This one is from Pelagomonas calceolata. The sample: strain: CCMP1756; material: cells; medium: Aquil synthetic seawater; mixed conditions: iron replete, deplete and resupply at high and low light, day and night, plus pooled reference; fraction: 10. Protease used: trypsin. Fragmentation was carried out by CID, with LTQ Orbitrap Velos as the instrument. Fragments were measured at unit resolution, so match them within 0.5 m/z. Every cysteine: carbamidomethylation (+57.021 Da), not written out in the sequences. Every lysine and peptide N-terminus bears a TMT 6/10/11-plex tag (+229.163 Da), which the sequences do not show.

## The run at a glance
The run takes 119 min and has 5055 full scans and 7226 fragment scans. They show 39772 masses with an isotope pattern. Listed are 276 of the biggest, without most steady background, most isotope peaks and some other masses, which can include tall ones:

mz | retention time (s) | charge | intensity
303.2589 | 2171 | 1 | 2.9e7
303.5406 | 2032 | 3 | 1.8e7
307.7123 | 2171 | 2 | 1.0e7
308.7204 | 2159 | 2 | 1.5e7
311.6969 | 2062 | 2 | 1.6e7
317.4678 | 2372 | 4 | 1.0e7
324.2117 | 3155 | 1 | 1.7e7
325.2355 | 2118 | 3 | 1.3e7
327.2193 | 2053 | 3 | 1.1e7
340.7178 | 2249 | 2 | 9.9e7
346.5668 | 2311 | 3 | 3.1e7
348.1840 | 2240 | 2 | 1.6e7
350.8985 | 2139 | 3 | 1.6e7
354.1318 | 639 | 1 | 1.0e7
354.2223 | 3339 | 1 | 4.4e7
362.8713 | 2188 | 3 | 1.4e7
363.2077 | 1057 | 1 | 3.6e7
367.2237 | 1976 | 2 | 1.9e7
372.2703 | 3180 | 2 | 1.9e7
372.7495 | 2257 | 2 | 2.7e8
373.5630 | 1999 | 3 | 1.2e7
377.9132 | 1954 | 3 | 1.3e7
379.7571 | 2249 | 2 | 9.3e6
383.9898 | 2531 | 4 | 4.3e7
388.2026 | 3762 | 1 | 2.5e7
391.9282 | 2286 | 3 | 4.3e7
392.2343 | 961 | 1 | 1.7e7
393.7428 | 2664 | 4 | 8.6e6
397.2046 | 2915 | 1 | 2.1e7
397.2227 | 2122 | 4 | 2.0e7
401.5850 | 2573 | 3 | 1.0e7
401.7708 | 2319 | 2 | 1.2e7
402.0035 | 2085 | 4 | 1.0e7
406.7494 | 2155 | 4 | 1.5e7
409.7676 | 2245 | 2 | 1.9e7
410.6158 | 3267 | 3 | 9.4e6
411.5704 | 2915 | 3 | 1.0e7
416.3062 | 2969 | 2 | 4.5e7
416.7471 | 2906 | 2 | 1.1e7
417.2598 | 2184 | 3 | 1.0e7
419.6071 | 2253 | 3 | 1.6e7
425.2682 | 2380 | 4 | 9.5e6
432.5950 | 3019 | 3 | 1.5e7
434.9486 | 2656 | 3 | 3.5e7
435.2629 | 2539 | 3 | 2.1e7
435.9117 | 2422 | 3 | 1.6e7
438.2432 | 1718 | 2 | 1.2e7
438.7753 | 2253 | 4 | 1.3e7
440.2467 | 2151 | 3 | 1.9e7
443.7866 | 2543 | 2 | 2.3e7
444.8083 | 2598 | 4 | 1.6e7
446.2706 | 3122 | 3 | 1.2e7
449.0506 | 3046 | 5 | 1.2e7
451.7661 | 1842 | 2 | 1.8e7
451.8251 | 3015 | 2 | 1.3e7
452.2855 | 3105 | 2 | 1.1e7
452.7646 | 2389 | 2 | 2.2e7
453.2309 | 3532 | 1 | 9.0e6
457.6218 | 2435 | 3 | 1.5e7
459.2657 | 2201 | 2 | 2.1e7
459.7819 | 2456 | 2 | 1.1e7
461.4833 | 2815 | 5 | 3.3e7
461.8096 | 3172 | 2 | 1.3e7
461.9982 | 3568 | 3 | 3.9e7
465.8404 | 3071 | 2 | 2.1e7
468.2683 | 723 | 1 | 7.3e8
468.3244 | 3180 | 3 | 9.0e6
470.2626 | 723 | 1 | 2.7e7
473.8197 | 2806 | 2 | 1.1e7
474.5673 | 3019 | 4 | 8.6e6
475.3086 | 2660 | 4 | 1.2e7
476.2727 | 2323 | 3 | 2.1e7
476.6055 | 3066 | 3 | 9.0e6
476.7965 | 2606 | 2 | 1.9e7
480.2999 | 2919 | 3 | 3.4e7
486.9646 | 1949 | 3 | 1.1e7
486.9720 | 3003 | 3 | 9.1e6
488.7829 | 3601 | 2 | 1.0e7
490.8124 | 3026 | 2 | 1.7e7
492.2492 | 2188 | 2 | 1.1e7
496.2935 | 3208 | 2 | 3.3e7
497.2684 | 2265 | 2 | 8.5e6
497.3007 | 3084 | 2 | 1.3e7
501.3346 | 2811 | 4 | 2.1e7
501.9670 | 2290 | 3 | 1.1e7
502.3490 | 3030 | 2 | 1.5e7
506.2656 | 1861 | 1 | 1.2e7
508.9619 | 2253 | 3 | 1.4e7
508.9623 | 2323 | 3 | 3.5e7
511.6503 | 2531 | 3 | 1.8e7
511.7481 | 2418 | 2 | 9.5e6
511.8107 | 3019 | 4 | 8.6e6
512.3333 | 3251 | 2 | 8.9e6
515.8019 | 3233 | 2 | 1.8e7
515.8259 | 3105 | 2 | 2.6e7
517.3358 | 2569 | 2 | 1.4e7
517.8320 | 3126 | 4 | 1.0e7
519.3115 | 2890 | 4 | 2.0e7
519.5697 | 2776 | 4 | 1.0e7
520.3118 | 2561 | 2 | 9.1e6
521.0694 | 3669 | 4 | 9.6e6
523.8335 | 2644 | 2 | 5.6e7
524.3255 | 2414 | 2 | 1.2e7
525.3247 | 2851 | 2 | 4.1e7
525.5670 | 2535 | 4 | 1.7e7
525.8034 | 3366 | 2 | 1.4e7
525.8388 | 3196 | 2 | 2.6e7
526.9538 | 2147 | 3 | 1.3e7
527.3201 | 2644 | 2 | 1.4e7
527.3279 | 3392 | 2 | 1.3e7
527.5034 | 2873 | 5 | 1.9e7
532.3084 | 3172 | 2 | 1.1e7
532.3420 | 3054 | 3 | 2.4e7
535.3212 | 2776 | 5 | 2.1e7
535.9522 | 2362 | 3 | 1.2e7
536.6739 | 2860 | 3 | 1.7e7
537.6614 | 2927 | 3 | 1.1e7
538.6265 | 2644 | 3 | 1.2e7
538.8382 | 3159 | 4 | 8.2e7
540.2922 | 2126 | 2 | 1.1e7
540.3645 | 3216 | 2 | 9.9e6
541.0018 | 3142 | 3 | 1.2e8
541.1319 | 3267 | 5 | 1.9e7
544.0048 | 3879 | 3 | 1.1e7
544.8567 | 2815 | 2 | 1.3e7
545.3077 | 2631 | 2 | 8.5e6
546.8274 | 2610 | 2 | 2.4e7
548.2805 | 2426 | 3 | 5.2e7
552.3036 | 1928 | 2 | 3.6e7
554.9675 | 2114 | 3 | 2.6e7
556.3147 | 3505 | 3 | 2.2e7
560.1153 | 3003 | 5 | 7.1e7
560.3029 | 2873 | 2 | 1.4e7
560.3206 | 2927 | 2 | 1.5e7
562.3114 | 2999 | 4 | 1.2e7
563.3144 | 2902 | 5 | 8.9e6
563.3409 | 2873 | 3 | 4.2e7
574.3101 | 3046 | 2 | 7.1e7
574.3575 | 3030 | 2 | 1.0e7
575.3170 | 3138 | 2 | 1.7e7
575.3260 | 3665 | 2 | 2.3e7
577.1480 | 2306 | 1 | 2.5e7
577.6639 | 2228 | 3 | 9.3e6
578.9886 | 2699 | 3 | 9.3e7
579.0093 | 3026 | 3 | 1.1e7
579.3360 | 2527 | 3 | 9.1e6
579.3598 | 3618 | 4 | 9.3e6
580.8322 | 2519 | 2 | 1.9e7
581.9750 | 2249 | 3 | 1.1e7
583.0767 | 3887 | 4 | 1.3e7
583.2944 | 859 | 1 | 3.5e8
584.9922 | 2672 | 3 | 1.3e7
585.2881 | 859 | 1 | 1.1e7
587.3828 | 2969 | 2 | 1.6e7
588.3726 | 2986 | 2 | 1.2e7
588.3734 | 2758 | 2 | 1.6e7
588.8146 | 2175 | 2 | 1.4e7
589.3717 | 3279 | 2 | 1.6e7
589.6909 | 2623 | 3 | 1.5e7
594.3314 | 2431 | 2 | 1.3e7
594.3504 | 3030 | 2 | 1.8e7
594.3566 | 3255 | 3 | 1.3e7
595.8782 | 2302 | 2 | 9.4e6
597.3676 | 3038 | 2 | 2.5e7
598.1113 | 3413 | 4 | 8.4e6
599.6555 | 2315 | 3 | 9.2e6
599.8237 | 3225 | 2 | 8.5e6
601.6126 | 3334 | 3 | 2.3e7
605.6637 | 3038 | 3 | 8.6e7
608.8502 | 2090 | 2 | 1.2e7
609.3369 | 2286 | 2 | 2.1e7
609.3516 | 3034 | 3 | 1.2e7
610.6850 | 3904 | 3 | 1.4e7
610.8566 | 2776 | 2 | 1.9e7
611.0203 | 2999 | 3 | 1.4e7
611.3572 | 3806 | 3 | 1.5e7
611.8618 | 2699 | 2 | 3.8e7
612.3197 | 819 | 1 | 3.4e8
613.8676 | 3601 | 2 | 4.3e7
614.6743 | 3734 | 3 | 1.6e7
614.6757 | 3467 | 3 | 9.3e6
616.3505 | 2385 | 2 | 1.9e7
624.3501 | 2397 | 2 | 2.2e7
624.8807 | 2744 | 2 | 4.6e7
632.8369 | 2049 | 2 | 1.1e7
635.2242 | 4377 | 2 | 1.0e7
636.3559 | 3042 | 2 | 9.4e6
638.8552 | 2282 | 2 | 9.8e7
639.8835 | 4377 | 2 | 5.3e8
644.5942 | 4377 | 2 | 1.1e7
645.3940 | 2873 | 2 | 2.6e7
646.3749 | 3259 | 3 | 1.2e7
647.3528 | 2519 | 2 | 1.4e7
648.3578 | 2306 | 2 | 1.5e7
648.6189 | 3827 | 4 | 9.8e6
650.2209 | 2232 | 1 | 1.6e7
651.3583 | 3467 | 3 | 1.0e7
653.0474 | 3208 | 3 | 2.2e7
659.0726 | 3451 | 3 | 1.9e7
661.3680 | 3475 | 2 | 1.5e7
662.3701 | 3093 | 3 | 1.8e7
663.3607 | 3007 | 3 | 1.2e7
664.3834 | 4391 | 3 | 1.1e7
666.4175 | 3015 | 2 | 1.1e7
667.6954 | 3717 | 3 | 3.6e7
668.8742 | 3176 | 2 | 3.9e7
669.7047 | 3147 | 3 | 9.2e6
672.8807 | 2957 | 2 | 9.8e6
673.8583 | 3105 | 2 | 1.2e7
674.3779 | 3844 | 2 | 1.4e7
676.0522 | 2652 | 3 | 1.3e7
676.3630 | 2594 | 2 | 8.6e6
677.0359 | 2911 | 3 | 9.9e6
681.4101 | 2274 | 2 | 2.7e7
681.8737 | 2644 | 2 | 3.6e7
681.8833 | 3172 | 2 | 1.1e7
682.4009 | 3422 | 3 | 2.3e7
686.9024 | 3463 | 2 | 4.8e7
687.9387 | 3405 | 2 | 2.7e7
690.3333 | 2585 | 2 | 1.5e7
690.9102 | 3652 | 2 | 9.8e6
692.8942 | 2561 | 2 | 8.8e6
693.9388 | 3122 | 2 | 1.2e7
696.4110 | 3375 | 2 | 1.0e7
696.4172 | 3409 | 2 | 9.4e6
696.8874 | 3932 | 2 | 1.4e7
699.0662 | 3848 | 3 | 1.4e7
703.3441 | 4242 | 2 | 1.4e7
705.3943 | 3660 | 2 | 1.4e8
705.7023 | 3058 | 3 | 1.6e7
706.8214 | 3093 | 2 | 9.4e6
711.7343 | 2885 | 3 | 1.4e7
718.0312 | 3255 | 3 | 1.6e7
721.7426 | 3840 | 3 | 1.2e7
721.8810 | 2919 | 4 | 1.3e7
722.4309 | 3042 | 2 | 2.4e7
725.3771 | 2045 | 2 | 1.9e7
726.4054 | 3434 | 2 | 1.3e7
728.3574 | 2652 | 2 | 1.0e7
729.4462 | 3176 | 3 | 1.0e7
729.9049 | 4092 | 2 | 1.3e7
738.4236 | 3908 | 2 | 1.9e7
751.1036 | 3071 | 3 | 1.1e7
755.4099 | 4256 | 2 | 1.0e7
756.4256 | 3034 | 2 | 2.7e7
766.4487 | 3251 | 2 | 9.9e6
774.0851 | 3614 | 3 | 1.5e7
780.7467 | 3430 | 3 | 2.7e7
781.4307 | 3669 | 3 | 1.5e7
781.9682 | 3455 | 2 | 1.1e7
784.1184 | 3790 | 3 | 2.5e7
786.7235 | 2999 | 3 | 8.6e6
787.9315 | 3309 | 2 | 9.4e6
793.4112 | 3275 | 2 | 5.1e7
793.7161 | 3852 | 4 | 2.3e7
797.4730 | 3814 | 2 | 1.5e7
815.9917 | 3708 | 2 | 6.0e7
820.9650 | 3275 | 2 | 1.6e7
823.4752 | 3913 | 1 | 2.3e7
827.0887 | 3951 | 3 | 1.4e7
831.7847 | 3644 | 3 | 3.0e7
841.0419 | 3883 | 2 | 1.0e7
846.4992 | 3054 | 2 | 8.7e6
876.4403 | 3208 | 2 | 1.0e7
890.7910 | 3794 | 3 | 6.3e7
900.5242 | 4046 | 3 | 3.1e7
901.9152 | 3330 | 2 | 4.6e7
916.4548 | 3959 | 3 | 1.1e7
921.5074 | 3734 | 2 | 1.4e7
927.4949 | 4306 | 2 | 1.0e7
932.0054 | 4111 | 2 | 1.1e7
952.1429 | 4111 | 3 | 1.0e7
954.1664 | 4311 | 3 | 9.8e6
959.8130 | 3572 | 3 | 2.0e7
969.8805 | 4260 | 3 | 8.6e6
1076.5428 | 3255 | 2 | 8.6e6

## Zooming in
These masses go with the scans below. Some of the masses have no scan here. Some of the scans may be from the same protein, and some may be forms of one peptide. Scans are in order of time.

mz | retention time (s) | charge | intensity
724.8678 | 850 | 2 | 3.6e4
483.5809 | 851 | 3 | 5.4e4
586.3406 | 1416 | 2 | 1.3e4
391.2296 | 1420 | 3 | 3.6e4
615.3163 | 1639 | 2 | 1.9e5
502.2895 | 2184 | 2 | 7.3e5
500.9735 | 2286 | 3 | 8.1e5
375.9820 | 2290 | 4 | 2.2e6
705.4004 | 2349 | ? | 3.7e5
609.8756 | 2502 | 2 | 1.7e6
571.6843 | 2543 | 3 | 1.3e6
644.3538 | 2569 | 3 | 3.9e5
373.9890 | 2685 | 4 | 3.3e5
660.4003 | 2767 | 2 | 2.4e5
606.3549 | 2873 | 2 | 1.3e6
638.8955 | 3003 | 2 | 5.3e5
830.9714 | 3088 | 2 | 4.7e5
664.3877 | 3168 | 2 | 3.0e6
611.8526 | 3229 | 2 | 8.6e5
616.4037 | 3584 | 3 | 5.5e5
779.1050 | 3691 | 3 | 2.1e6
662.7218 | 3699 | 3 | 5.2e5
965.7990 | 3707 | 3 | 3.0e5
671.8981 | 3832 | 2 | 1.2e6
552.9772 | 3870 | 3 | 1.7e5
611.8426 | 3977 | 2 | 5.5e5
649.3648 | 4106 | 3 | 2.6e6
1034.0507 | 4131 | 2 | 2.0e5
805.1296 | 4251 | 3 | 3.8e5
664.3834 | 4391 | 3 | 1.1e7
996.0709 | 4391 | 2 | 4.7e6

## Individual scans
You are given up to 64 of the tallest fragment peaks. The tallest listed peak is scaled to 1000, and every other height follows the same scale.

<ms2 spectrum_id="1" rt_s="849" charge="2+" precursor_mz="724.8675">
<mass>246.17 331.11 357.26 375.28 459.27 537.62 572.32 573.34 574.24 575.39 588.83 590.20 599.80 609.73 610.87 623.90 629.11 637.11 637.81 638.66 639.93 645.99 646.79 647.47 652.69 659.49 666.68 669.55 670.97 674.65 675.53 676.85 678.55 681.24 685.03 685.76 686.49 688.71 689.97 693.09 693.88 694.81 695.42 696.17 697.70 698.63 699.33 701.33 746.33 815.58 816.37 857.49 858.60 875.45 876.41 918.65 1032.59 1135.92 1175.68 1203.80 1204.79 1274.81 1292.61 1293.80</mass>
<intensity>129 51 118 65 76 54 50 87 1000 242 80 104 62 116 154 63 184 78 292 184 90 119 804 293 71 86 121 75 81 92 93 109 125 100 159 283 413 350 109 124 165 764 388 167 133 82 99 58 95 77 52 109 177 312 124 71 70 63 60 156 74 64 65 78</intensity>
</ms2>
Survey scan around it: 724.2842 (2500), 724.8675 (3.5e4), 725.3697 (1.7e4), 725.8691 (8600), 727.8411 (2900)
Labelled peaks: 246.17 (y(2)+) | 375.28 (y(3)+) | 659.49 (y(5)+) | 746.33 (y(6)+) | 875.45 (y(7)+) | 331.11 (b(1)+) | 459.27 (b(2)+) | 574.24 (b(3)+) | 918.65 (b(6)+) | 1203.80 (b(8)+) | 1274.81 (b(9)+) | 637.81 (b(9)++) | 357.26 (y(3)-H2O+) | 857.49 (y(7)-H2O+) | 686.49 (b(4)-NH3+) | 1175.68 (a(8)+) | 575.39 (b(3)+ isotope) | 876.41 (y(7)+ isotope) | 1204.79 (b(8)+ isotope)
Best hit: TQDESQREAR (prob. 99%)
Protein: Uncharacterized protein (PECAL_4P11630, A0A8J2X0R4)

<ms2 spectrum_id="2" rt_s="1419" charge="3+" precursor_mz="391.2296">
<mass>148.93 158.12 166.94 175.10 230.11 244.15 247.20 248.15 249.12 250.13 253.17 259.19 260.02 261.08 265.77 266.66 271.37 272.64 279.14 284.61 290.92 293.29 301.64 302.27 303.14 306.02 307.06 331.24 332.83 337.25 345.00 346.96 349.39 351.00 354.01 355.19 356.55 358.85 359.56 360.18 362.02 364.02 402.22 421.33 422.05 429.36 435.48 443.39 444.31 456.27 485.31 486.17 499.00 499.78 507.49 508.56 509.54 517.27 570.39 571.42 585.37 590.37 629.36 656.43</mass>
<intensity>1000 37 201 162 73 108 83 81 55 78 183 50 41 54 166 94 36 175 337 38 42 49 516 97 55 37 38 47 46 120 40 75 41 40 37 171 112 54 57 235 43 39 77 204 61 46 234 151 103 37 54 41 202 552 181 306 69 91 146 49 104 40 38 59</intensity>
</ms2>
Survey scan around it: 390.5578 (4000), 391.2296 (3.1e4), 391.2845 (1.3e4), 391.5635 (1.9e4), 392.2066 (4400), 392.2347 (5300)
Labelled peaks: 175.10 (y(1)+) | 402.22 (y(3)+) | 570.39 (y(5)+) | 421.33 (y(7)++) | 331.24 (b(1)+) | 244.15 (b(2)++) | 301.64 (b(3)++) | 337.25 (b(4)++) | 435.48 (b(6)++) | 499.78 (b(7)++) | 585.37 (b(3)-NH3+) | 571.42 (y(5)+ isotope)
Best hit: TRDAPVQR (prob. 99%)
Protein: Glycosyltransferase 2-like domain-containing protein (PECAL_4P15750, A0A8J2WZ53)

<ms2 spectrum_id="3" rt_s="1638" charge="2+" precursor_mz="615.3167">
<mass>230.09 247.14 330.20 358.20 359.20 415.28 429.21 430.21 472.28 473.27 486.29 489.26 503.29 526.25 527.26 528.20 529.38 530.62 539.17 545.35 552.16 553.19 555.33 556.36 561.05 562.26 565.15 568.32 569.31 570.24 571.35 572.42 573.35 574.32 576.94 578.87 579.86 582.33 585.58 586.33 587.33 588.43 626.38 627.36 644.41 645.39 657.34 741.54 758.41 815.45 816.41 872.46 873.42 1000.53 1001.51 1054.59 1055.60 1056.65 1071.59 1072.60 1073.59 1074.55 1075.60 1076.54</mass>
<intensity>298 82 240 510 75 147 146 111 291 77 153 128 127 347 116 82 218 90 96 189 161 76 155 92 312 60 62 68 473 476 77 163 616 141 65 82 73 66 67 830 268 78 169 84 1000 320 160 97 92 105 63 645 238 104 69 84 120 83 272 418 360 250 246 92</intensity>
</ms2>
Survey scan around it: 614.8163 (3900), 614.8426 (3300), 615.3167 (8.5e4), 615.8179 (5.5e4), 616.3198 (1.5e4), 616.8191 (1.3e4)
Labelled peaks: 489.26 (y(4)+) | 586.33 (y(5)+) | 657.34 (y(6)+) | 758.41 (y(7)+) | 815.45 (y(8)+) | 872.46 (y(9)+) | 358.20 (b(1)+) | 415.28 (b(2)+) | 472.28 (b(3)+) | 573.35 (b(4)+) | 644.41 (b(5)+) | 741.54 (b(6)+) | 1055.60 (b(9)+) | 568.32 (y(5)-H2O+) | 569.31 (y(5)-NH3+) | 555.33 (b(4)-H2O+) | 626.38 (b(5)-H2O+) | 330.20 (a(1)+) | 545.35 (a(4)+) | 359.20 (b(1)+ isotope) | 473.27 (b(3)+ isotope) | 574.32 (b(4)+ isotope) | 587.33 (y(5)+ isotope) | 645.39 (b(5)+ isotope) | 816.41 (y(8)+ isotope) | 873.42 (y(9)+ isotope) | 1056.65 (b(9)+ isotope)
Best hit: QGGTAPPGCR (prob. 99%)
Protein: Carboxypeptidase (PECAL_5P07530, A0A8J2STV5)

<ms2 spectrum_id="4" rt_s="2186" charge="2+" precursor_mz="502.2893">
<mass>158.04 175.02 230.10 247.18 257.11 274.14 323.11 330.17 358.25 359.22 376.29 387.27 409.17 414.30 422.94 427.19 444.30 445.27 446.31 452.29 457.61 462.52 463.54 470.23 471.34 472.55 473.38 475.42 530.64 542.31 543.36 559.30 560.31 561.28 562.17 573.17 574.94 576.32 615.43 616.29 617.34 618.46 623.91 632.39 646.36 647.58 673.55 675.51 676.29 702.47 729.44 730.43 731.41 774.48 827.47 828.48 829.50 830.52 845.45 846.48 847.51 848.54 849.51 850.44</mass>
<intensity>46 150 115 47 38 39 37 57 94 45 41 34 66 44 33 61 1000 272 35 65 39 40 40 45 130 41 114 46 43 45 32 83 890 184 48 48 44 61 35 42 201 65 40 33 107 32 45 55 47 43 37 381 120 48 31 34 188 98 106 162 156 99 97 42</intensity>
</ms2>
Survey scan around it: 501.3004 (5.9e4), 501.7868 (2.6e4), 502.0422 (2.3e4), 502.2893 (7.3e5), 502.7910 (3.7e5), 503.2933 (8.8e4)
Labelled peaks: 175.02 (y(1)+) | 274.14 (y(2)+) | 387.27 (y(3)+) | 444.30 (y(4)+) | 559.30 (y(5)+) | 646.36 (y(6)+) | 358.25 (b(1)+) | 445.27 (b(2)+) | 560.31 (b(3)+) | 617.34 (b(4)+) | 730.43 (b(5)+) | 829.50 (b(6)+) | 330.17 (a(1)+) | 446.31 (b(2)+ isotope) | 561.28 (b(3)+ isotope) | 618.46 (b(4)+ isotope) | 731.41 (b(5)+ isotope) | 830.52 (b(6)+ isotope)
Best hit: QSDGLVR (prob. 99%)
Protein: MYND-type domain-containing protein (PCAL00307_LOCUS18273, A0A7S4A433)

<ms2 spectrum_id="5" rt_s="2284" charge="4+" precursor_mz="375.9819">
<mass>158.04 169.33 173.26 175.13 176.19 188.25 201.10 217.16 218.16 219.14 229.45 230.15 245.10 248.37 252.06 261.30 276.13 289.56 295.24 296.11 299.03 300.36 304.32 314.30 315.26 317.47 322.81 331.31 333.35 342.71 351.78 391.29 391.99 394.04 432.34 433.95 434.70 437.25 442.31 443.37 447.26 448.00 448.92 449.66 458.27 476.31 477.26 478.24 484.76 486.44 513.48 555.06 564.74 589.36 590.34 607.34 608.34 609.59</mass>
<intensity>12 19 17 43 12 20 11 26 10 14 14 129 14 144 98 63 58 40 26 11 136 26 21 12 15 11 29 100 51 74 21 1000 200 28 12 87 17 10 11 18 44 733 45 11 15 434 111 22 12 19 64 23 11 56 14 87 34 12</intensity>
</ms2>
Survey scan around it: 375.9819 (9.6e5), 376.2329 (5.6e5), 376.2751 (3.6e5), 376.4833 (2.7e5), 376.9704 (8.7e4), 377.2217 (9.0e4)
Labelled peaks: 175.13 (y(1)+) | 276.13 (y(2)+) | 476.31 (y(4)+) | 607.34 (y(5)+) | 304.32 (y(5)++) | 322.81 (b(2)++) | 391.29 (b(3)++) | 448.00 (b(4)++) | 299.03 (b(4)+++) | 513.48 (b(5)++) | 477.26 (y(4)+ isotope) | 608.34 (y(5)+ isotope)
Best hit: KGHLMTVTR (prob. 99%)
Protein: Putative rubisco expression protein CfxQ (cfxQ, A0A0K1IK19)

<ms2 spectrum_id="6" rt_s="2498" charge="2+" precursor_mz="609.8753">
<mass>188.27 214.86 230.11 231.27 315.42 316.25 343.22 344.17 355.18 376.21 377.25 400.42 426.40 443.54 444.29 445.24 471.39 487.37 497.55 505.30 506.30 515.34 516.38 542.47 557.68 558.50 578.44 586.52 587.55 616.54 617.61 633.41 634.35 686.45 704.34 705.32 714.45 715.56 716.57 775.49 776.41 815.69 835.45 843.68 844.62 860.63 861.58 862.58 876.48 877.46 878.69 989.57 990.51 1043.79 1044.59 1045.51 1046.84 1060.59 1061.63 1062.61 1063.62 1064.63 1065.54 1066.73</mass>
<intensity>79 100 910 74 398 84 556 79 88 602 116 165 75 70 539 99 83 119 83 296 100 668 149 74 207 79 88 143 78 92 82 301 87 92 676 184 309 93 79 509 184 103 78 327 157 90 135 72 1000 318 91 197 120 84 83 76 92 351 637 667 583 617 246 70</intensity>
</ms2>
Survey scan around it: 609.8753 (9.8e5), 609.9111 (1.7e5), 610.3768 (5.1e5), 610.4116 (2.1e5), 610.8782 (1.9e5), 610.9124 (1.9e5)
Labelled peaks: 376.21 (y(1)+) | 505.30 (y(2)+) | 633.41 (y(3)+) | 704.34 (y(4)+) | 775.49 (y(5)+) | 876.48 (y(6)+) | 343.22 (b(1)+) | 444.29 (b(2)+) | 515.34 (b(3)+) | 714.45 (b(5)+) | 426.40 (b(2)-H2O+) | 487.37 (a(3)+) | 686.45 (a(5)+ or y(4)-H2O+) | 377.25 (y(1)+ isotope) | 445.24 (b(2)+ isotope) | 506.30 (y(2)+ isotope) | 516.38 (b(3)+ isotope) | 634.35 (y(3)+ isotope) | 705.32 (y(4)+ isotope) | 715.56 (b(5)+ isotope) | 776.41 (y(5)+ isotope) | 877.46 (y(6)+ isotope)
Best hit: LTAAQEK (prob. 99%)
Protein: Uncharacterized protein (PECAL_4P11630, A0A8J2X0R4)

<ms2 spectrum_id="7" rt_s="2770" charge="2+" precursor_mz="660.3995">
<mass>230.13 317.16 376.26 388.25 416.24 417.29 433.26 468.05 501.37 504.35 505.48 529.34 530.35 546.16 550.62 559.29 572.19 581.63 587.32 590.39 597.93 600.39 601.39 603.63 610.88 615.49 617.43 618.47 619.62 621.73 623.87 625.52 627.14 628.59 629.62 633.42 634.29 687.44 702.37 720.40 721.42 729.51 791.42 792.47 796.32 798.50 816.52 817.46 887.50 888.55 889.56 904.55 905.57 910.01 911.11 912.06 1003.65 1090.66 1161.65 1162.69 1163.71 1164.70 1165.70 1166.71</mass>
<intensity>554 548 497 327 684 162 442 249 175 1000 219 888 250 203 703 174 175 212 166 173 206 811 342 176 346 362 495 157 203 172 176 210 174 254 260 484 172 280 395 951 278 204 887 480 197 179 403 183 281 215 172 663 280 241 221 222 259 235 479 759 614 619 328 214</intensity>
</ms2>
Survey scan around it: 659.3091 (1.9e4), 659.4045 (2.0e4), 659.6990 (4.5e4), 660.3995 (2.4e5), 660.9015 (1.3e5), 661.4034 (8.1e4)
Labelled peaks: 376.26 (y(1)+) | 433.26 (y(2)+) | 504.35 (y(3)+) | 633.42 (y(4)+) | 720.40 (y(5)+) | 791.42 (y(6)+) | 904.55 (y(7)+) | 1003.65 (y(8)+) | 317.16 (b(1)+) | 416.24 (b(2)+) | 529.34 (b(3)+) | 600.39 (b(4)+) | 687.44 (b(5)+) | 816.52 (b(6)+) | 887.50 (b(7)+) | 798.50 (b(6)-H2O+) | 388.25 (a(2)+) | 501.37 (a(3)+) | 417.29 (b(2)+ isotope) | 505.48 (y(3)+ isotope) | 530.35 (b(3)+ isotope) | 601.39 (b(4)+ isotope) | 634.29 (y(4)+ isotope) | 721.42 (y(5)+ isotope) | 792.47 (y(6)+ isotope) | 817.46 (b(6)+ isotope) | 905.57 (y(7)+ isotope)
Best hit: SVLASEAGK (prob. 99%)
Protein: Uncharacterized protein (PECAL_2P19550, A0A8J2WVF2)

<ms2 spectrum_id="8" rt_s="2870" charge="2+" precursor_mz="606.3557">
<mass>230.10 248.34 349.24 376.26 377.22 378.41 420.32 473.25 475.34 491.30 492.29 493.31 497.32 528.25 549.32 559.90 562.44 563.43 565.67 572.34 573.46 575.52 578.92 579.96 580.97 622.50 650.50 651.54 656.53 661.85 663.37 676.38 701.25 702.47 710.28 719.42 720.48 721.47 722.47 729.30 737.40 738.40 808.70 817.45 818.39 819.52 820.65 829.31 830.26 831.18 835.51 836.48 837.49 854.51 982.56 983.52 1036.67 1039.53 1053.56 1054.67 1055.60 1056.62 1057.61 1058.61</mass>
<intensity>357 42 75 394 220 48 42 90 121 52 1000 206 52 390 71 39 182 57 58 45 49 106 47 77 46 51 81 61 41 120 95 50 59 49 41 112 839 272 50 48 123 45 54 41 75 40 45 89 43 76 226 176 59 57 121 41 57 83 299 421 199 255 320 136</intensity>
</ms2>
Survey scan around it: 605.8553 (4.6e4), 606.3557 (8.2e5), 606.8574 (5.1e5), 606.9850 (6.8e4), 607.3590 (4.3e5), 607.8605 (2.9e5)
Labelled peaks: 376.26 (y(1)+) | 475.34 (y(2)+) | 562.44 (y(3)+) | 663.37 (y(4)+) | 720.48 (y(5)+) | 835.51 (y(6)+) | 377.22 (b(1)+) | 492.29 (b(2)+) | 549.32 (b(3)+) | 650.50 (b(4)+) | 737.40 (b(5)+) | 836.48 (b(6)+) | 817.45 (y(6)-H2O+) | 719.42 (b(5)-H2O+) | 349.24 (a(1)+) | 378.41 (b(1)+ isotope) | 493.31 (b(2)+ isotope) | 563.43 (y(3)+ isotope) | 721.47 (y(5)+ isotope) | 738.40 (b(5)+ isotope) | 837.49 (b(6)+ isotope)
Best hit: FDGTSVK (prob. 99%)
Protein: 20 kDa chaperonin, chloroplastic (PECAL_2P28860, A0A8J2WID0)

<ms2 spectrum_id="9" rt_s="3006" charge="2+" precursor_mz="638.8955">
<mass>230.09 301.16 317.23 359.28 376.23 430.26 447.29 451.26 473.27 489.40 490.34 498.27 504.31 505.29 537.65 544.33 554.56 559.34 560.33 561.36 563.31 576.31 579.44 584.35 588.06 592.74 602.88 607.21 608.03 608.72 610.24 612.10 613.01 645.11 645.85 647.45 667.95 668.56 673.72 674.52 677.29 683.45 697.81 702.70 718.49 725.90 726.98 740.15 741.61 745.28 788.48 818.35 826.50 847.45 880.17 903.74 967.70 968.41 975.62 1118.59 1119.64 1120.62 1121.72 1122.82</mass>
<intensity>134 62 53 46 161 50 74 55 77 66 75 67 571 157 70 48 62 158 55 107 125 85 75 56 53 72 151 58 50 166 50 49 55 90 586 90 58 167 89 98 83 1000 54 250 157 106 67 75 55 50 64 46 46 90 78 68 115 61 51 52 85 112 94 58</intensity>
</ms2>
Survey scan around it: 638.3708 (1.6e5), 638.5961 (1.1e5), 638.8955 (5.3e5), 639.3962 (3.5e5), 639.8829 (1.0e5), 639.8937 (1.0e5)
Labelled peaks: 376.23 (y(1)+) | 489.40 (y(2)+) | 576.31 (y(3)+) | 647.45 (y(4)+) | 718.49 (y(5)+) | 847.45 (y(6)+) | 317.23 (b(1)+) | 430.26 (b(2)+) | 559.34 (b(3)+) | 788.48 (b(6)+) | 359.28 (y(1)-NH3+) | 683.45 (b(5)-H2O+) | 560.33 (b(3)+ isotope)
Best hit: SIEAASLK (prob. 99%)
Protein: Uncharacterized protein (PECAL_2P26860, A0A8J2SN95)

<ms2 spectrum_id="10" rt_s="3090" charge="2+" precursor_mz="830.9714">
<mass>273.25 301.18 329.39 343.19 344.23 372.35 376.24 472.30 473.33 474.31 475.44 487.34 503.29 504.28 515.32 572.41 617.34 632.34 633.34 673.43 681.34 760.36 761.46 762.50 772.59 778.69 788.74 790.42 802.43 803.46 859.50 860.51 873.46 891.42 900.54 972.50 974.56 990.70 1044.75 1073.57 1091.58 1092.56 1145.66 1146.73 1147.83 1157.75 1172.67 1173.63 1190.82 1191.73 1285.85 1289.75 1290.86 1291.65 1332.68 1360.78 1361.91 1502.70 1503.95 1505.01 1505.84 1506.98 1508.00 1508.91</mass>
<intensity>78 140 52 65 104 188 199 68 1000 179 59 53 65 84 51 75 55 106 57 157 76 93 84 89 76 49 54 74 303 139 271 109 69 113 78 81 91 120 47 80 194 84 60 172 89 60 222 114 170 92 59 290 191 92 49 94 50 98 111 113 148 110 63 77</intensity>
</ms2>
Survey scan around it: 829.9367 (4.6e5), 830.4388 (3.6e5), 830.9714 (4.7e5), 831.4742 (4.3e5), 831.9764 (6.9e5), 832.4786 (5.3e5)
Labelled peaks: 376.24 (y(1)+) | 504.28 (y(2)+) | 617.34 (y(3)+) | 859.50 (y(5)+) | 974.56 (y(6)+) | 1289.75 (y(9)+) | 1360.78 (y(10)+) | 681.34 (y(10)++) | 301.18 (b(1)+) | 372.35 (b(2)+) | 802.43 (b(6)+) | 1157.75 (b(9)+) | 1285.85 (b(10)+) | 487.34 (y(2)-NH3+) | 273.25 (a(1)+) | 344.23 (a(2)+) | 803.46 (b(6)+ isotope) | 860.51 (y(5)+ isotope) | 1290.86 (y(9)+ isotope) | 1361.91 (y(10)+ isotope)
Best hit: AAPAFDNQLQK (prob. 99%)
Protein: Mitochondrial carrier protein (PCAL00307_LOCUS22482, A0A7S4EEC1)

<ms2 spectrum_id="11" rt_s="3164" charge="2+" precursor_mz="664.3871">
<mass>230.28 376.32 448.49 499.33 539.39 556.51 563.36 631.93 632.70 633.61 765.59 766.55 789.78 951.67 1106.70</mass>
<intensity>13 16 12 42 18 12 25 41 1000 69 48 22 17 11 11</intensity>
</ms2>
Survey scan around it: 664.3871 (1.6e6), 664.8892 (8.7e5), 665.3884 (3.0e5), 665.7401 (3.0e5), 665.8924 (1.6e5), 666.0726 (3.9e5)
Labelled peaks: 376.32 (y(1)+) | 539.39 (y(2)+) | 765.59 (y(4)+) | 951.67 (y(6)+) | 563.36 (b(3)+) | 766.55 (y(4)+ isotope)
Best hit: M(+15.99)ADILYK (prob. 90%)
Protein: Putative rubisco expression protein CfxQ (cfxQ, A0A0K1IK19)

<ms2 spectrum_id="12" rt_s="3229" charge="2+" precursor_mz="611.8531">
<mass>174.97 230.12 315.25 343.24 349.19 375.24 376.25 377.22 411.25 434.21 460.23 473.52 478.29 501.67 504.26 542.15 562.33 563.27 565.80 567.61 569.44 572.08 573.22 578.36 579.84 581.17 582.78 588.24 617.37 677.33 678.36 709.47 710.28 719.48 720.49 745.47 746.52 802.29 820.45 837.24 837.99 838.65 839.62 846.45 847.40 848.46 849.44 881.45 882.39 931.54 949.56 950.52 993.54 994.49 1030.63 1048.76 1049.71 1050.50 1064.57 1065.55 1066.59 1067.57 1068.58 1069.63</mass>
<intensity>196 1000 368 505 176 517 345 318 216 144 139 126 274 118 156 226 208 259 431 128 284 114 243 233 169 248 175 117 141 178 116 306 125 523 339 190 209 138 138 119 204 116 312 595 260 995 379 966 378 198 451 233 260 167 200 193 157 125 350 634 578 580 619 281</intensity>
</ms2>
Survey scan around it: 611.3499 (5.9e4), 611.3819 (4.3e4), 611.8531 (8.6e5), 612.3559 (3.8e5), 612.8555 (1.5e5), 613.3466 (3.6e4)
Labelled peaks: 174.97 (y(1)+) | 375.24 (y(3)+) | 504.26 (y(4)+) | 617.37 (y(5)+) | 745.47 (y(6)+) | 846.45 (y(7)+) | 478.29 (b(2)+) | 719.48 (b(4)+) | 848.46 (b(5)+) | 949.56 (b(6)+) | 460.23 (b(2)-H2O+) | 588.24 (b(3)-H2O+) | 931.54 (b(6)-H2O+) | 1030.63 (b(7)-H2O+) | 349.19 (a(1)+) | 578.36 (a(3)+) | 820.45 (a(5)+) | 847.40 (y(7)+ isotope) | 849.44 (b(5)+ isotope) | 950.52 (b(6)+ isotope)
Best hit: FTQLETVR (prob. 99%)
Protein: Uncharacterized protein (PECAL_4P11630, A0A8J2X0R4)

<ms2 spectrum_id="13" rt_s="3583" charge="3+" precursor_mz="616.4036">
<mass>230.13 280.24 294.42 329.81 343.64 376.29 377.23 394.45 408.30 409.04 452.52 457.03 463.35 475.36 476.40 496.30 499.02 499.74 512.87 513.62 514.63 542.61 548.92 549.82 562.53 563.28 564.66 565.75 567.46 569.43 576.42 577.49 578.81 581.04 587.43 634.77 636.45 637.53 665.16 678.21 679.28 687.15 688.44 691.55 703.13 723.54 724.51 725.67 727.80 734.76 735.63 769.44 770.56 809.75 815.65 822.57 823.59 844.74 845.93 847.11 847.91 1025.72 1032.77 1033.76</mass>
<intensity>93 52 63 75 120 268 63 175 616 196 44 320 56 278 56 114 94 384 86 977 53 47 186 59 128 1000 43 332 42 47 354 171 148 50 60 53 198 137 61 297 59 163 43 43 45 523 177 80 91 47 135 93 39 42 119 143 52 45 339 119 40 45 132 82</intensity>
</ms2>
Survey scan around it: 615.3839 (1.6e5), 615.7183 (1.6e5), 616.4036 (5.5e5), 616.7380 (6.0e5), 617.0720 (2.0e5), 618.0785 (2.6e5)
Labelled peaks: 376.29 (y(1)+) | 475.36 (y(2)+) | 576.42 (y(3)+) | 723.54 (y(4)+) | 822.57 (y(5)+) | 1032.77 (y(7)+) | 587.43 (b(1)+) | 294.42 (b(1)++) | 815.65 (b(3)+) | 408.30 (b(3)++) | 457.03 (b(4)++) | 1025.72 (b(5)+) | 513.62 (b(5)++) | 563.28 (b(6)++) | 636.45 (b(7)++) | 687.15 (b(8)++) | 377.23 (y(1)+ isotope) | 476.40 (y(2)+ isotope) | 577.49 (y(3)+ isotope) | 724.51 (y(4)+ isotope) | 823.59 (y(5)+ isotope) | 1033.76 (y(7)+ isotope)
Best hit: KVEPLVFTVK (prob. 99%)
Protein: J domain-containing protein (PECAL_4P12350, A0A8J2WN88)

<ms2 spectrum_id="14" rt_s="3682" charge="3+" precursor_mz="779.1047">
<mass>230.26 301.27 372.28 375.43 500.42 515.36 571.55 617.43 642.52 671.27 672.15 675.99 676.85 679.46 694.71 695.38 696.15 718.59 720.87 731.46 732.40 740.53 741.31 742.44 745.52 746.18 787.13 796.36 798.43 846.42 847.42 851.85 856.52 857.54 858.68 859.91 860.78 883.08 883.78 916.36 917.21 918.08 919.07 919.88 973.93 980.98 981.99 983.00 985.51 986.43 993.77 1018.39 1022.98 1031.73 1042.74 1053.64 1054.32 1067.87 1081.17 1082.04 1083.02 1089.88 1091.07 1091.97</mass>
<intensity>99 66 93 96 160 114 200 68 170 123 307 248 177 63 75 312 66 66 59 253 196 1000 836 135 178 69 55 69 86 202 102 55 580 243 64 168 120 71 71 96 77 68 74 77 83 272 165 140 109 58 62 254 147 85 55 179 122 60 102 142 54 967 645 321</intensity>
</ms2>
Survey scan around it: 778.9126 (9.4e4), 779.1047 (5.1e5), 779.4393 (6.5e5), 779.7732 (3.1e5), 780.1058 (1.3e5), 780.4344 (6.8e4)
Relative to scan 12, this peptide measures about 1112.60 Da heavier. The peaks in common include that scan's y(3)+, y(5)+, y(6)+ and y(7)+.
Labelled peaks: 375.43 (y(3)+) | 617.43 (y(5)+) | 745.52 (y(6)+) | 846.42 (y(7)+) | 993.77 (y(8)+) | 675.99 (y(9)++) | 740.53 (y(10)++) | 798.43 (y(11)++) | 883.08 (y(13)++) | 1018.39 (y(16)++) | 301.27 (b(1)+) | 372.28 (b(2)+) | 500.42 (b(3)+) | 571.55 (b(4)+) | 642.52 (b(5)+) | 856.52 (b(7)+) | 985.51 (b(8)+) | 672.15 (b(9)++) | 796.36 (b(11)++) | 859.91 (b(12)++) | 980.98 (b(14)++) | 1031.73 (b(15)++) | 1081.17 (b(16)++) | 787.13 (b(11)-H2O++) | 847.42 (y(7)+ isotope) | 857.54 (b(7)+ isotope) | 986.43 (b(8)+ isotope)
Best hit: AAQAAVDEKFTQLETVR (prob. 99%)
Protein: Uncharacterized protein (PECAL_4P11630, A0A8J2X0R4)

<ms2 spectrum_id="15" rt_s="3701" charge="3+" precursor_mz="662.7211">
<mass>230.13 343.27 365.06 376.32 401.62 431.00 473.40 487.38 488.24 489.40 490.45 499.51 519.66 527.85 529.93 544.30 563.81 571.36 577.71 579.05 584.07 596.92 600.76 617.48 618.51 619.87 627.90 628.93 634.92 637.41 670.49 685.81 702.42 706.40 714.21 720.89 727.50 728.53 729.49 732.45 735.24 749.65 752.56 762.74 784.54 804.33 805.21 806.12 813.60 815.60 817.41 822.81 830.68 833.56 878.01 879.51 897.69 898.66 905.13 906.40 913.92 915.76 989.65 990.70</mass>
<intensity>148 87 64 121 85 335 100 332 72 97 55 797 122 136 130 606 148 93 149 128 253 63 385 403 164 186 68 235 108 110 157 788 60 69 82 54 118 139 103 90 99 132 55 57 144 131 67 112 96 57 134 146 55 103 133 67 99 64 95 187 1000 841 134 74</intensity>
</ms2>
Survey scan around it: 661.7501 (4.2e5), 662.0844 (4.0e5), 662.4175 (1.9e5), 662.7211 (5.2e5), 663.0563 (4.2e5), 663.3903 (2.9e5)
Labelled peaks: no assignments
Best hit: unassigned

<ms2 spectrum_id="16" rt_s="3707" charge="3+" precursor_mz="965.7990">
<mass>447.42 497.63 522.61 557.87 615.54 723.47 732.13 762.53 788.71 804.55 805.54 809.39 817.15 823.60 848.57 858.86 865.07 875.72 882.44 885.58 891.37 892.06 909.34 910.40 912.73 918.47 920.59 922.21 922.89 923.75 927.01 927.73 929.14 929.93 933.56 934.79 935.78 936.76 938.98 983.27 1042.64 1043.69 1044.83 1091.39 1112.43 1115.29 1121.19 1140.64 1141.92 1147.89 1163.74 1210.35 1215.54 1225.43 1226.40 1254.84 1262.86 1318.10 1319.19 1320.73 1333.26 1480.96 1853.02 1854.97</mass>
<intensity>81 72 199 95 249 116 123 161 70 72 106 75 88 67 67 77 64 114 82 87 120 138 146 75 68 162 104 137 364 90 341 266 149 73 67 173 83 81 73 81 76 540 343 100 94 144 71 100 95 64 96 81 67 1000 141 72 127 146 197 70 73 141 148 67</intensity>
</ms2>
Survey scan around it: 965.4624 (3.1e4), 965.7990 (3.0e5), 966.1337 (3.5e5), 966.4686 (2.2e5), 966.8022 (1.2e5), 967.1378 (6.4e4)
Labelled peaks: 447.42 (y(4)+) | 804.55 (y(5)+) | 875.72 (y(6)+) | 1043.69 (y(8)+) | 522.61 (y(8)++) | 557.87 (y(9)++) | 823.60 (y(14)++) | 615.54 (b(5)+) | 762.53 (b(6)+) | 933.56 (b(8)+) | 1163.74 (b(10)+) | 1480.96 (b(13)+) | 891.37 (b(16)++) | 1853.02 (b(17)+) | 927.01 (b(17)++) | 1225.43 (b(21)++) | 1318.10 (b(23)++) | 732.13 (b(13)-H2O++) | 882.44 (b(16)-H2O++) | 1044.83 (y(8)+ isotope)
Best hit: GAGSLFGNDDSTEGDEAPAAKGEEI (prob. 99%)
Protein: Major facilitator superfamily (MFS) profile domain-containing protein (PCAL00307_LOCUS97, A0A6S8R2E0)

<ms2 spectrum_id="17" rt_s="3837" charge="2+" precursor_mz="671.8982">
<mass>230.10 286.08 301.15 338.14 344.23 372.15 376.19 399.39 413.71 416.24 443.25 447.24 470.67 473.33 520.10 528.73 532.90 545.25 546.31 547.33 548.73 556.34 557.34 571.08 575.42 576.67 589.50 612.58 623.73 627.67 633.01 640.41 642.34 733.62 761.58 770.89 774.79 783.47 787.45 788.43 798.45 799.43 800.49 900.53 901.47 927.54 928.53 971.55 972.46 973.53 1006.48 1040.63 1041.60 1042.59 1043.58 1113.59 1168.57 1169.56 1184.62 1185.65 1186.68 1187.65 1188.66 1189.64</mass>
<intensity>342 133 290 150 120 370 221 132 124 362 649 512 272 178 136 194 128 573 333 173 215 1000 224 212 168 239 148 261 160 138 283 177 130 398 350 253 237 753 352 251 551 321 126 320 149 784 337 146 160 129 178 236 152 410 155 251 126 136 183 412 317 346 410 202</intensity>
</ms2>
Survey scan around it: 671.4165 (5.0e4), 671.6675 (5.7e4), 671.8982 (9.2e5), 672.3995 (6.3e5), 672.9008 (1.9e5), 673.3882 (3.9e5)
Labelled peaks: 416.24 (y(3)+) | 545.25 (y(4)+) | 787.45 (y(6)+) | 900.53 (y(7)+) | 971.55 (y(8)+) | 1042.59 (y(9)+) | 301.15 (b(1)+) | 372.15 (b(2)+) | 443.25 (b(3)+) | 556.34 (b(4)+) | 798.45 (b(6)+) | 927.54 (b(7)+) | 1040.63 (b(8)+) | 1168.57 (b(9)+) | 286.08 (y(2)-NH3+) | 344.23 (a(2)+) | 557.34 (b(4)+ isotope) | 799.43 (b(6)+ isotope) | 901.47 (y(7)+ isotope) | 928.53 (b(7)+ isotope) | 1041.60 (b(8)+ isotope) | 1043.58 (y(9)+ isotope)
Best hit: AAALLEEIQR (prob. 99%)
Protein: Uncharacterized protein (PECAL_4P11630, A0A8J2X0R4)

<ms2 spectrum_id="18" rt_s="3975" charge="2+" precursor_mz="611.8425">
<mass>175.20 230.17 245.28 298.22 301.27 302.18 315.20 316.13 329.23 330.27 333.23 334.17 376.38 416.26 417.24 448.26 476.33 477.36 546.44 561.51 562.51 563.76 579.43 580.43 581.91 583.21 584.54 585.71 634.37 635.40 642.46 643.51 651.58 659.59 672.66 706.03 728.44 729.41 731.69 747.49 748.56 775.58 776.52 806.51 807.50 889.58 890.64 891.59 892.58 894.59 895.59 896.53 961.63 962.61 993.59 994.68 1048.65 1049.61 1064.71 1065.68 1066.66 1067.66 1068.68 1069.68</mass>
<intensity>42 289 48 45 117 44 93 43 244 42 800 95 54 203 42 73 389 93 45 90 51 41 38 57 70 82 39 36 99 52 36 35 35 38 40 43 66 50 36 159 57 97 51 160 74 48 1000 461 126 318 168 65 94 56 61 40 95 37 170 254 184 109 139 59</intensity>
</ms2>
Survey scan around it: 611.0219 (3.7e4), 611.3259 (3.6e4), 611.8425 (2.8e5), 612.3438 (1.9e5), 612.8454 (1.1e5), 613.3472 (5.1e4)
Labelled peaks: 175.20 (y(1)+) | 333.23 (y(3)+) | 448.26 (y(4)+) | 634.37 (y(5)+) | 747.49 (y(6)+) | 894.59 (y(7)+) | 329.23 (b(1)+) | 476.33 (b(2)+) | 775.58 (b(4)+) | 890.64 (b(5)+) | 961.63 (b(6)+) | 1048.65 (b(7)+) | 245.28 (y(2)-NH3+) | 315.20 (y(3)-H2O+) | 301.27 (a(1)+) | 561.51 (a(3)+) | 477.36 (b(2)+ isotope) | 635.40 (y(5)+ isotope) | 748.56 (y(6)+ isotope) | 776.52 (b(4)+ isotope) | 891.59 (b(5)+ isotope) | 895.59 (y(7)+ isotope) | 962.61 (b(6)+ isotope) | 1049.61 (b(7)+ isotope)
Best hit: VFLWDASR (prob. 99%)
Protein: DCD domain-containing protein (PECAL_1P10450, A0A8J2S6G5)

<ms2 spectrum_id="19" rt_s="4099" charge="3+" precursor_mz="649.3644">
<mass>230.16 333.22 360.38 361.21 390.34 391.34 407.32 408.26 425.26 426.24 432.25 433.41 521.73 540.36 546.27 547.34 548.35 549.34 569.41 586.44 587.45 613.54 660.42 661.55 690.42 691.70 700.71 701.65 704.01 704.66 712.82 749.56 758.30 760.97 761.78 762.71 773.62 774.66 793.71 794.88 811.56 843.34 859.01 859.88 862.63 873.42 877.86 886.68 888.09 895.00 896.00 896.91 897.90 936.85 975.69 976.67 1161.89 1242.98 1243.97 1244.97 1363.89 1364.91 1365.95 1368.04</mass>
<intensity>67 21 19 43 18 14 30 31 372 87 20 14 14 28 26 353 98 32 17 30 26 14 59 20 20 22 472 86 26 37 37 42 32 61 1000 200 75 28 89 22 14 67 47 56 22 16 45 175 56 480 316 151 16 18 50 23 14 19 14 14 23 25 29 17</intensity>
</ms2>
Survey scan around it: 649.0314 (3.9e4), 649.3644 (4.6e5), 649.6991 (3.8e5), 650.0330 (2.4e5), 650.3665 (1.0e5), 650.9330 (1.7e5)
Labelled peaks: 425.26 (y(3)+) | 540.36 (y(4)+) | 700.71 (y(9)++) | 793.71 (y(11)++) | 361.21 (b(1)+) | 547.34 (b(3)+) | 660.42 (b(4)+) | 773.62 (b(5)+) | 704.01 (b(8)++) | 761.78 (b(9)++) | 886.68 (b(11)++) | 407.32 (y(3)-H2O+) | 408.26 (y(3)-NH3+) | 333.22 (a(1)+) | 426.24 (y(3)+ isotope) | 548.35 (b(3)+ isotope) | 661.55 (b(4)+ isotope) | 774.66 (b(5)+ isotope)
Best hit: MADILYKLDYSR (prob. 98%)
Protein: Putative rubisco expression protein CfxQ (cfxQ, A0A0K1IK19)

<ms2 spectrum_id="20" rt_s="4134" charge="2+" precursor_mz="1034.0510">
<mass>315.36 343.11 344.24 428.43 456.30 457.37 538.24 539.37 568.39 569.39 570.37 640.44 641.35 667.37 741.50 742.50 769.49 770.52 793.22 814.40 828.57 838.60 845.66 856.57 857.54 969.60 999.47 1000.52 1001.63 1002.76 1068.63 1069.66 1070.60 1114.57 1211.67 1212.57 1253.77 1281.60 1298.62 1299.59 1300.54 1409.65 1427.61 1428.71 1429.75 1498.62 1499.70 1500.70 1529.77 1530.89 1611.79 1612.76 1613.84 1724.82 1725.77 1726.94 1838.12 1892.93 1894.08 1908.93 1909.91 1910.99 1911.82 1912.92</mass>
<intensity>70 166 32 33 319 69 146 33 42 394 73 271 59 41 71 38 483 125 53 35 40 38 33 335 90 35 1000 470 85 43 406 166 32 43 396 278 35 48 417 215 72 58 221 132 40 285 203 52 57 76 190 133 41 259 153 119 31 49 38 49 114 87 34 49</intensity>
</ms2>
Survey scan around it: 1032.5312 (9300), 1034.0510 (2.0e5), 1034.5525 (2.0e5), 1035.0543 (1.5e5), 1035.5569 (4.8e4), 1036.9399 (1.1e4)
Labelled peaks: 538.24 (y(4)+) | 667.37 (y(5)+) | 814.40 (y(6)+) | 999.47 (y(8)+) | 1114.57 (y(9)+) | 1211.67 (y(10)+) | 1298.62 (y(11)+) | 1427.61 (y(12)+) | 1498.62 (y(13)+) | 1611.79 (y(14)+) | 1724.82 (y(15)+) | 343.11 (b(1)+) | 456.30 (b(2)+) | 569.39 (b(3)+) | 640.44 (b(4)+) | 769.49 (b(5)+) | 856.57 (b(6)+) | 1068.63 (b(8)+) | 1253.77 (b(10)+) | 1529.77 (b(12)+) | 1892.93 (b(15)+) | 1281.60 (y(11)-NH3+) | 1409.65 (y(12)-H2O+) | 838.60 (b(6)-H2O+) | 315.36 (a(1)+) | 428.43 (a(2)+) | 741.50 (a(5)+) | 828.57 (a(6)+) | 457.37 (b(2)+ isotope) | 539.37 (y(4)+ isotope) | 570.37 (b(3)+ isotope) | 641.35 (b(4)+ isotope) | 770.52 (b(5)+ isotope) | 857.54 (b(6)+ isotope) | 1000.52 (y(8)+ isotope) | 1069.66 (b(8)+ isotope) | 1212.57 (y(10)+ isotope) | 1299.59 (y(11)+ isotope) | 1428.71 (y(12)+ isotope) | 1499.70 (y(13)+ isotope) | 1612.76 (y(14)+ isotope) | 1725.77 (y(15)+ isotope) | 1894.08 (b(15)+ isotope)
Best hit: ILLAESPDGQFESYIR (prob. 99%)
Protein: Uncharacterized protein (PECAL_4P04370, A0A8J2WZ15)

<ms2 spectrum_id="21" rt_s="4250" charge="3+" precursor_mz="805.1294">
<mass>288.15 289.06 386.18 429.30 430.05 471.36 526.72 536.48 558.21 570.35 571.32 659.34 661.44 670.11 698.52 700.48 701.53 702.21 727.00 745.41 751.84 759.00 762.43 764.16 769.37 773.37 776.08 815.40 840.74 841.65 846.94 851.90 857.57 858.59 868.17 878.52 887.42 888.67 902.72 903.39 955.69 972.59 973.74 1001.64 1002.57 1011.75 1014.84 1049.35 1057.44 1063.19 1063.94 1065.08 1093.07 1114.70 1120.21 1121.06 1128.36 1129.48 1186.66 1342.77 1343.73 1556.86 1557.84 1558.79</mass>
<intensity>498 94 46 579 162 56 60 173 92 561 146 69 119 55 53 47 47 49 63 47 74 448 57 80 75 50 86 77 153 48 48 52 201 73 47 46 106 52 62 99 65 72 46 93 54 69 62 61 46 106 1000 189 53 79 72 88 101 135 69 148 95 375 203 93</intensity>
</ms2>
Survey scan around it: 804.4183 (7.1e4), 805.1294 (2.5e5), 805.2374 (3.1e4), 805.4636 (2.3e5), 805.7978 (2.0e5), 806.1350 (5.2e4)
Labelled peaks: 288.15 (y(2)+) | 857.57 (y(5)+) | 429.30 (y(5)++) | 972.59 (y(6)+) | 536.48 (y(7)++) | 1186.66 (y(8)+) | 764.16 (y(11)++) | 1057.44 (y(17)++) | 471.36 (b(3)+) | 659.34 (b(5)+) | 887.42 (b(7)+) | 1001.64 (b(8)+) | 1114.70 (b(9)+) | 1342.77 (b(11)+) | 1556.86 (b(13)+) | 1063.94 (b(16)++) | 1120.21 (b(17)++) | 386.18 (y(3)-NH3+) | 558.21 (b(4)+ or b(9)++) | 858.59 (y(5)+ isotope) | 973.74 (y(6)+ isotope) | 1002.57 (b(8)+ isotope) | 1343.73 (b(11)+ isotope) | 1557.84 (b(13)+ isotope)
Best hit: AGISTVENLLDVDPKDLR (prob. 99%)
Protein: DCD domain-containing protein (PECAL_1P10450, A0A8J2S6G5)

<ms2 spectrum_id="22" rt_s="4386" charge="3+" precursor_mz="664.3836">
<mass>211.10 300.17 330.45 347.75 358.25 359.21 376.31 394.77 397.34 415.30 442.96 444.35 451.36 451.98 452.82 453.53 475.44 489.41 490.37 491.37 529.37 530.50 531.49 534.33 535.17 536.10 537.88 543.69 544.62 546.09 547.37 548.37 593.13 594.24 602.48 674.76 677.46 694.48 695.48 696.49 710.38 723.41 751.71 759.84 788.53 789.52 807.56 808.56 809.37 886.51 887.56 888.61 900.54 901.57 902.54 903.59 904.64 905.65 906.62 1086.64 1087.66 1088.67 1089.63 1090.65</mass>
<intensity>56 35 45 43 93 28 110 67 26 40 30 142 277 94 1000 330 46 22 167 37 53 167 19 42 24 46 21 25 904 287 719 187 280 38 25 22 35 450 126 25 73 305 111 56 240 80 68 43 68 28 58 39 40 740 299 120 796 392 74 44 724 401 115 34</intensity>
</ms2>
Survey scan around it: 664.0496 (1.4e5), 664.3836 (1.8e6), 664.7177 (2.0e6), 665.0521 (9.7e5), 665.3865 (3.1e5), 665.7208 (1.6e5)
Labelled peaks: 376.31 (y(1)+) | 490.37 (y(2)+) | 694.48 (y(4)+) | 347.75 (y(4)++) | 807.56 (y(5)+) | 904.64 (y(6)+) | 452.82 (y(6)++) | 546.09 (y(7)++) | 602.48 (y(8)++) | 788.53 (b(5)+) | 901.57 (b(6)+) | 451.36 (b(6)++) | 1087.66 (b(7)+) | 544.62 (b(7)++) | 593.13 (b(8)++) | 751.71 (b(11)++) | 358.25 (y(1)-H2O+) | 677.46 (y(4)-NH3+) | 887.56 (y(6)-NH3+) | 547.37 (y(3)+ or b(3)+) | 723.41 (y(10)++ or b(10)++) | 359.21 (y(1)-H2O+ isotope) | 491.37 (y(2)+ isotope) | 695.48 (y(4)+ isotope) | 888.61 (y(6)-NH3+ isotope) | 902.54 (b(6)+ isotope) | 905.65 (y(6)+ isotope) | 1088.67 (b(7)+ isotope)
Best hit: STELQLWPIFGNK (prob. 99%)
Protein: Major facilitator superfamily (MFS) profile domain-containing protein (PCAL00307_LOCUS97, A0A6S8R2E0)

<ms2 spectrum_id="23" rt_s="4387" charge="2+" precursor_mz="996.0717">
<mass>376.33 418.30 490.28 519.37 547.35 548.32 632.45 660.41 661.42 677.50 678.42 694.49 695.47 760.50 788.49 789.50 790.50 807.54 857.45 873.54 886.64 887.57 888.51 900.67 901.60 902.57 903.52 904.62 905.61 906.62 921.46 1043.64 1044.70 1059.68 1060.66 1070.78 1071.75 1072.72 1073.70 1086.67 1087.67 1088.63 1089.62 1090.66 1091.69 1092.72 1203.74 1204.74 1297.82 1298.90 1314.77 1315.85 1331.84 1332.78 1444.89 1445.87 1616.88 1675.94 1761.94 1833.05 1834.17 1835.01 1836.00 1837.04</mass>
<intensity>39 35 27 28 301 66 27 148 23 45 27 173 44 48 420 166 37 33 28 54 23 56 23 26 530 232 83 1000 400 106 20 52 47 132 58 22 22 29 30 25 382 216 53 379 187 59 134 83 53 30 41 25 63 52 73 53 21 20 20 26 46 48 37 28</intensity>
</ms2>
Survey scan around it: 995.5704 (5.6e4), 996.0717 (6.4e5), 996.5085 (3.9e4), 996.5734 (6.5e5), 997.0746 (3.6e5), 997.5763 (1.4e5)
Same neutral mass as scan 22, in a different charge state and at about the same time. Recurring here: that scan's b(5)+, b(6)+, b(7)+, y(1)+, y(2)+, y(4)+, y(5)+ and y(6)+.
Labelled peaks: 376.33 (y(1)+) | 490.28 (y(2)+) | 694.49 (y(4)+) | 807.54 (y(5)+) | 904.62 (y(6)+) | 1090.66 (y(7)+) | 1203.74 (y(8)+) | 1331.84 (y(9)+) | 418.30 (b(2)+) | 660.41 (b(4)+) | 788.49 (b(5)+) | 901.60 (b(6)+) | 1087.67 (b(7)+) | 1297.82 (b(9)+) | 677.50 (y(4)-NH3+) | 886.64 (y(6)-H2O+) | 887.57 (y(6)-NH3+) | 1072.72 (y(7)-H2O+) | 1073.70 (y(7)-NH3+) | 1314.77 (y(9)-NH3+) | 1070.78 (b(7)-NH3+) | 519.37 (a(3)+) | 632.45 (a(4)+) | 760.50 (a(5)+) | 873.54 (a(6)+) | 1059.68 (a(7)+) | 547.35 (y(3)+ or b(3)+) | 661.42 (b(4)+ isotope) | 695.47 (y(4)+ isotope) | 888.51 (y(6)-NH3+ isotope) | 902.57 (b(6)+ isotope) | 905.61 (y(6)+ isotope) | 1088.63 (b(7)+ isotope) | 1091.69 (y(7)+ isotope) | 1204.74 (y(8)+ isotope) | 1298.90 (b(9)+ isotope) | 1315.85 (y(9)-NH3+ isotope) | 1332.78 (y(9)+ isotope)
Best hit: STELQLWPIFGNK (prob. 99%)
Protein: Major facilitator superfamily (MFS) profile domain-containing protein (PCAL00307_LOCUS97, A0A6S8R2E0)

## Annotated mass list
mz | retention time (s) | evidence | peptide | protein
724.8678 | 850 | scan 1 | TQDESQREAR | Uncharacterized protein (A0A8J2X0R4)
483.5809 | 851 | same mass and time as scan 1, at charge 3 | TQDESQREAR | Uncharacterized protein (A0A8J2X0R4)
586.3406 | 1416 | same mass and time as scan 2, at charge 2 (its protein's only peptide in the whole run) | TRDAPVQR | Glycosyltransferase 2-like domain-containing protein (A0A8J2WZ53) (rests on one peptide)
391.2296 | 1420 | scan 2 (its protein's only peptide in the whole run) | TRDAPVQR | Glycosyltransferase 2-like domain-containing protein (A0A8J2WZ53) (rests on one peptide)
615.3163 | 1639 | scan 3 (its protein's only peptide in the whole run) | QGGTAPPGCR | Carboxypeptidase (A0A8J2STV5) (rests on one peptide)
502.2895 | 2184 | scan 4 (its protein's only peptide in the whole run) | QSDGLVR | MYND-type domain-containing protein (A0A7S4A433) (rests on one peptide)
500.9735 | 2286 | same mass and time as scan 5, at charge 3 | KGHLMTVTR | cfxQ
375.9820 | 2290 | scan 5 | KGHLMTVTR | cfxQ
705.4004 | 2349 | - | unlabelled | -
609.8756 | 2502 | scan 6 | LTAAQEK | Uncharacterized protein (A0A8J2X0R4)
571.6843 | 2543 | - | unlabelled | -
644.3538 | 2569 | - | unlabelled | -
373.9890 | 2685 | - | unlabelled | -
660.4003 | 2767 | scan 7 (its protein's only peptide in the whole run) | SVLASEAGK | Uncharacterized protein (A0A8J2WVF2) (rests on one peptide)
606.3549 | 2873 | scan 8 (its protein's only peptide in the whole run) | FDGTSVK | 20 kDa chaperonin, chloroplastic (A0A8J2WID0) (rests on one peptide)
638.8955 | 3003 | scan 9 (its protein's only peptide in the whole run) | SIEAASLK | Uncharacterized protein (A0A8J2SN95) (rests on one peptide)
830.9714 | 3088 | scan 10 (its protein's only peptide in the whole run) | AAPAFDNQLQK | Mitochondrial carrier protein (A0A7S4EEC1) (rests on one peptide)
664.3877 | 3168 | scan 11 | M(+15.99)ADILYK | cfxQ
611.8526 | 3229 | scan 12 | FTQLETVR | Uncharacterized protein (A0A8J2X0R4)
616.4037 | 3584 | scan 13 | KVEPLVFTVK | J domain-containing protein (A0A8J2WN88)
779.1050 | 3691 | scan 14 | AAQAAVDEKFTQLETVR | Uncharacterized protein (A0A8J2X0R4)
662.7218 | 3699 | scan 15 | unlabelled | -
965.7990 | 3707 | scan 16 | GAGSLFGNDDSTEGDEAPAAKGEEI | Major facilitator superfamily (MFS) profile domain-containing protein (A0A6S8R2E0)
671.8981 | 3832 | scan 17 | AAALLEEIQR | Uncharacterized protein (A0A8J2X0R4)
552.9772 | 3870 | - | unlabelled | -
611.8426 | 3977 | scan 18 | VFLWDASR | DCD domain-containing protein (A0A8J2S6G5)
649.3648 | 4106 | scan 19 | MADILYKLDYSR | cfxQ
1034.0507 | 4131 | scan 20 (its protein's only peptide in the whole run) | ILLAESPDGQFESYIR | Uncharacterized protein (A0A8J2WZ15) (rests on one peptide)
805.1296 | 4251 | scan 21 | AGISTVENLLDVDPKDLR | DCD domain-containing protein (A0A8J2S6G5)
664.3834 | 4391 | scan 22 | STELQLWPIFGNK | Major facilitator superfamily (MFS) profile domain-containing protein (A0A6S8R2E0)
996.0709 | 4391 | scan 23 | STELQLWPIFGNK | Major facilitator superfamily (MFS) profile domain-containing protein (A0A6S8R2E0)

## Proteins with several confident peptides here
- Scans 1, 6, 12, 14 and 17: 5 peptides of Uncharacterized protein (PECAL_4P11630, A0A8J2X0R4). These scans cover residues 122-131, 484-500, 575-581 and 732-741 of its 1179 residues.
- Scans 5, 11 and 19: 3 peptides of Putative rubisco expression protein CfxQ (cfxQ, A0A0K1IK19). These scans cover residues 82-102 of its 291 residues.
- Scans 16, 22 and 23: 2 peptides of Major facilitator superfamily (MFS) profile domain-containing protein (PCAL00307_LOCUS97, A0A6S8R2E0). These scans cover residues 48-60 and 467-491 of its 491 residues.
- Scans 18 and 21: 2 peptides of DCD domain-containing protein (PECAL_1P10450, A0A8J2S6G5). These scans cover residues 181-198 and 406-413 of its 651 residues.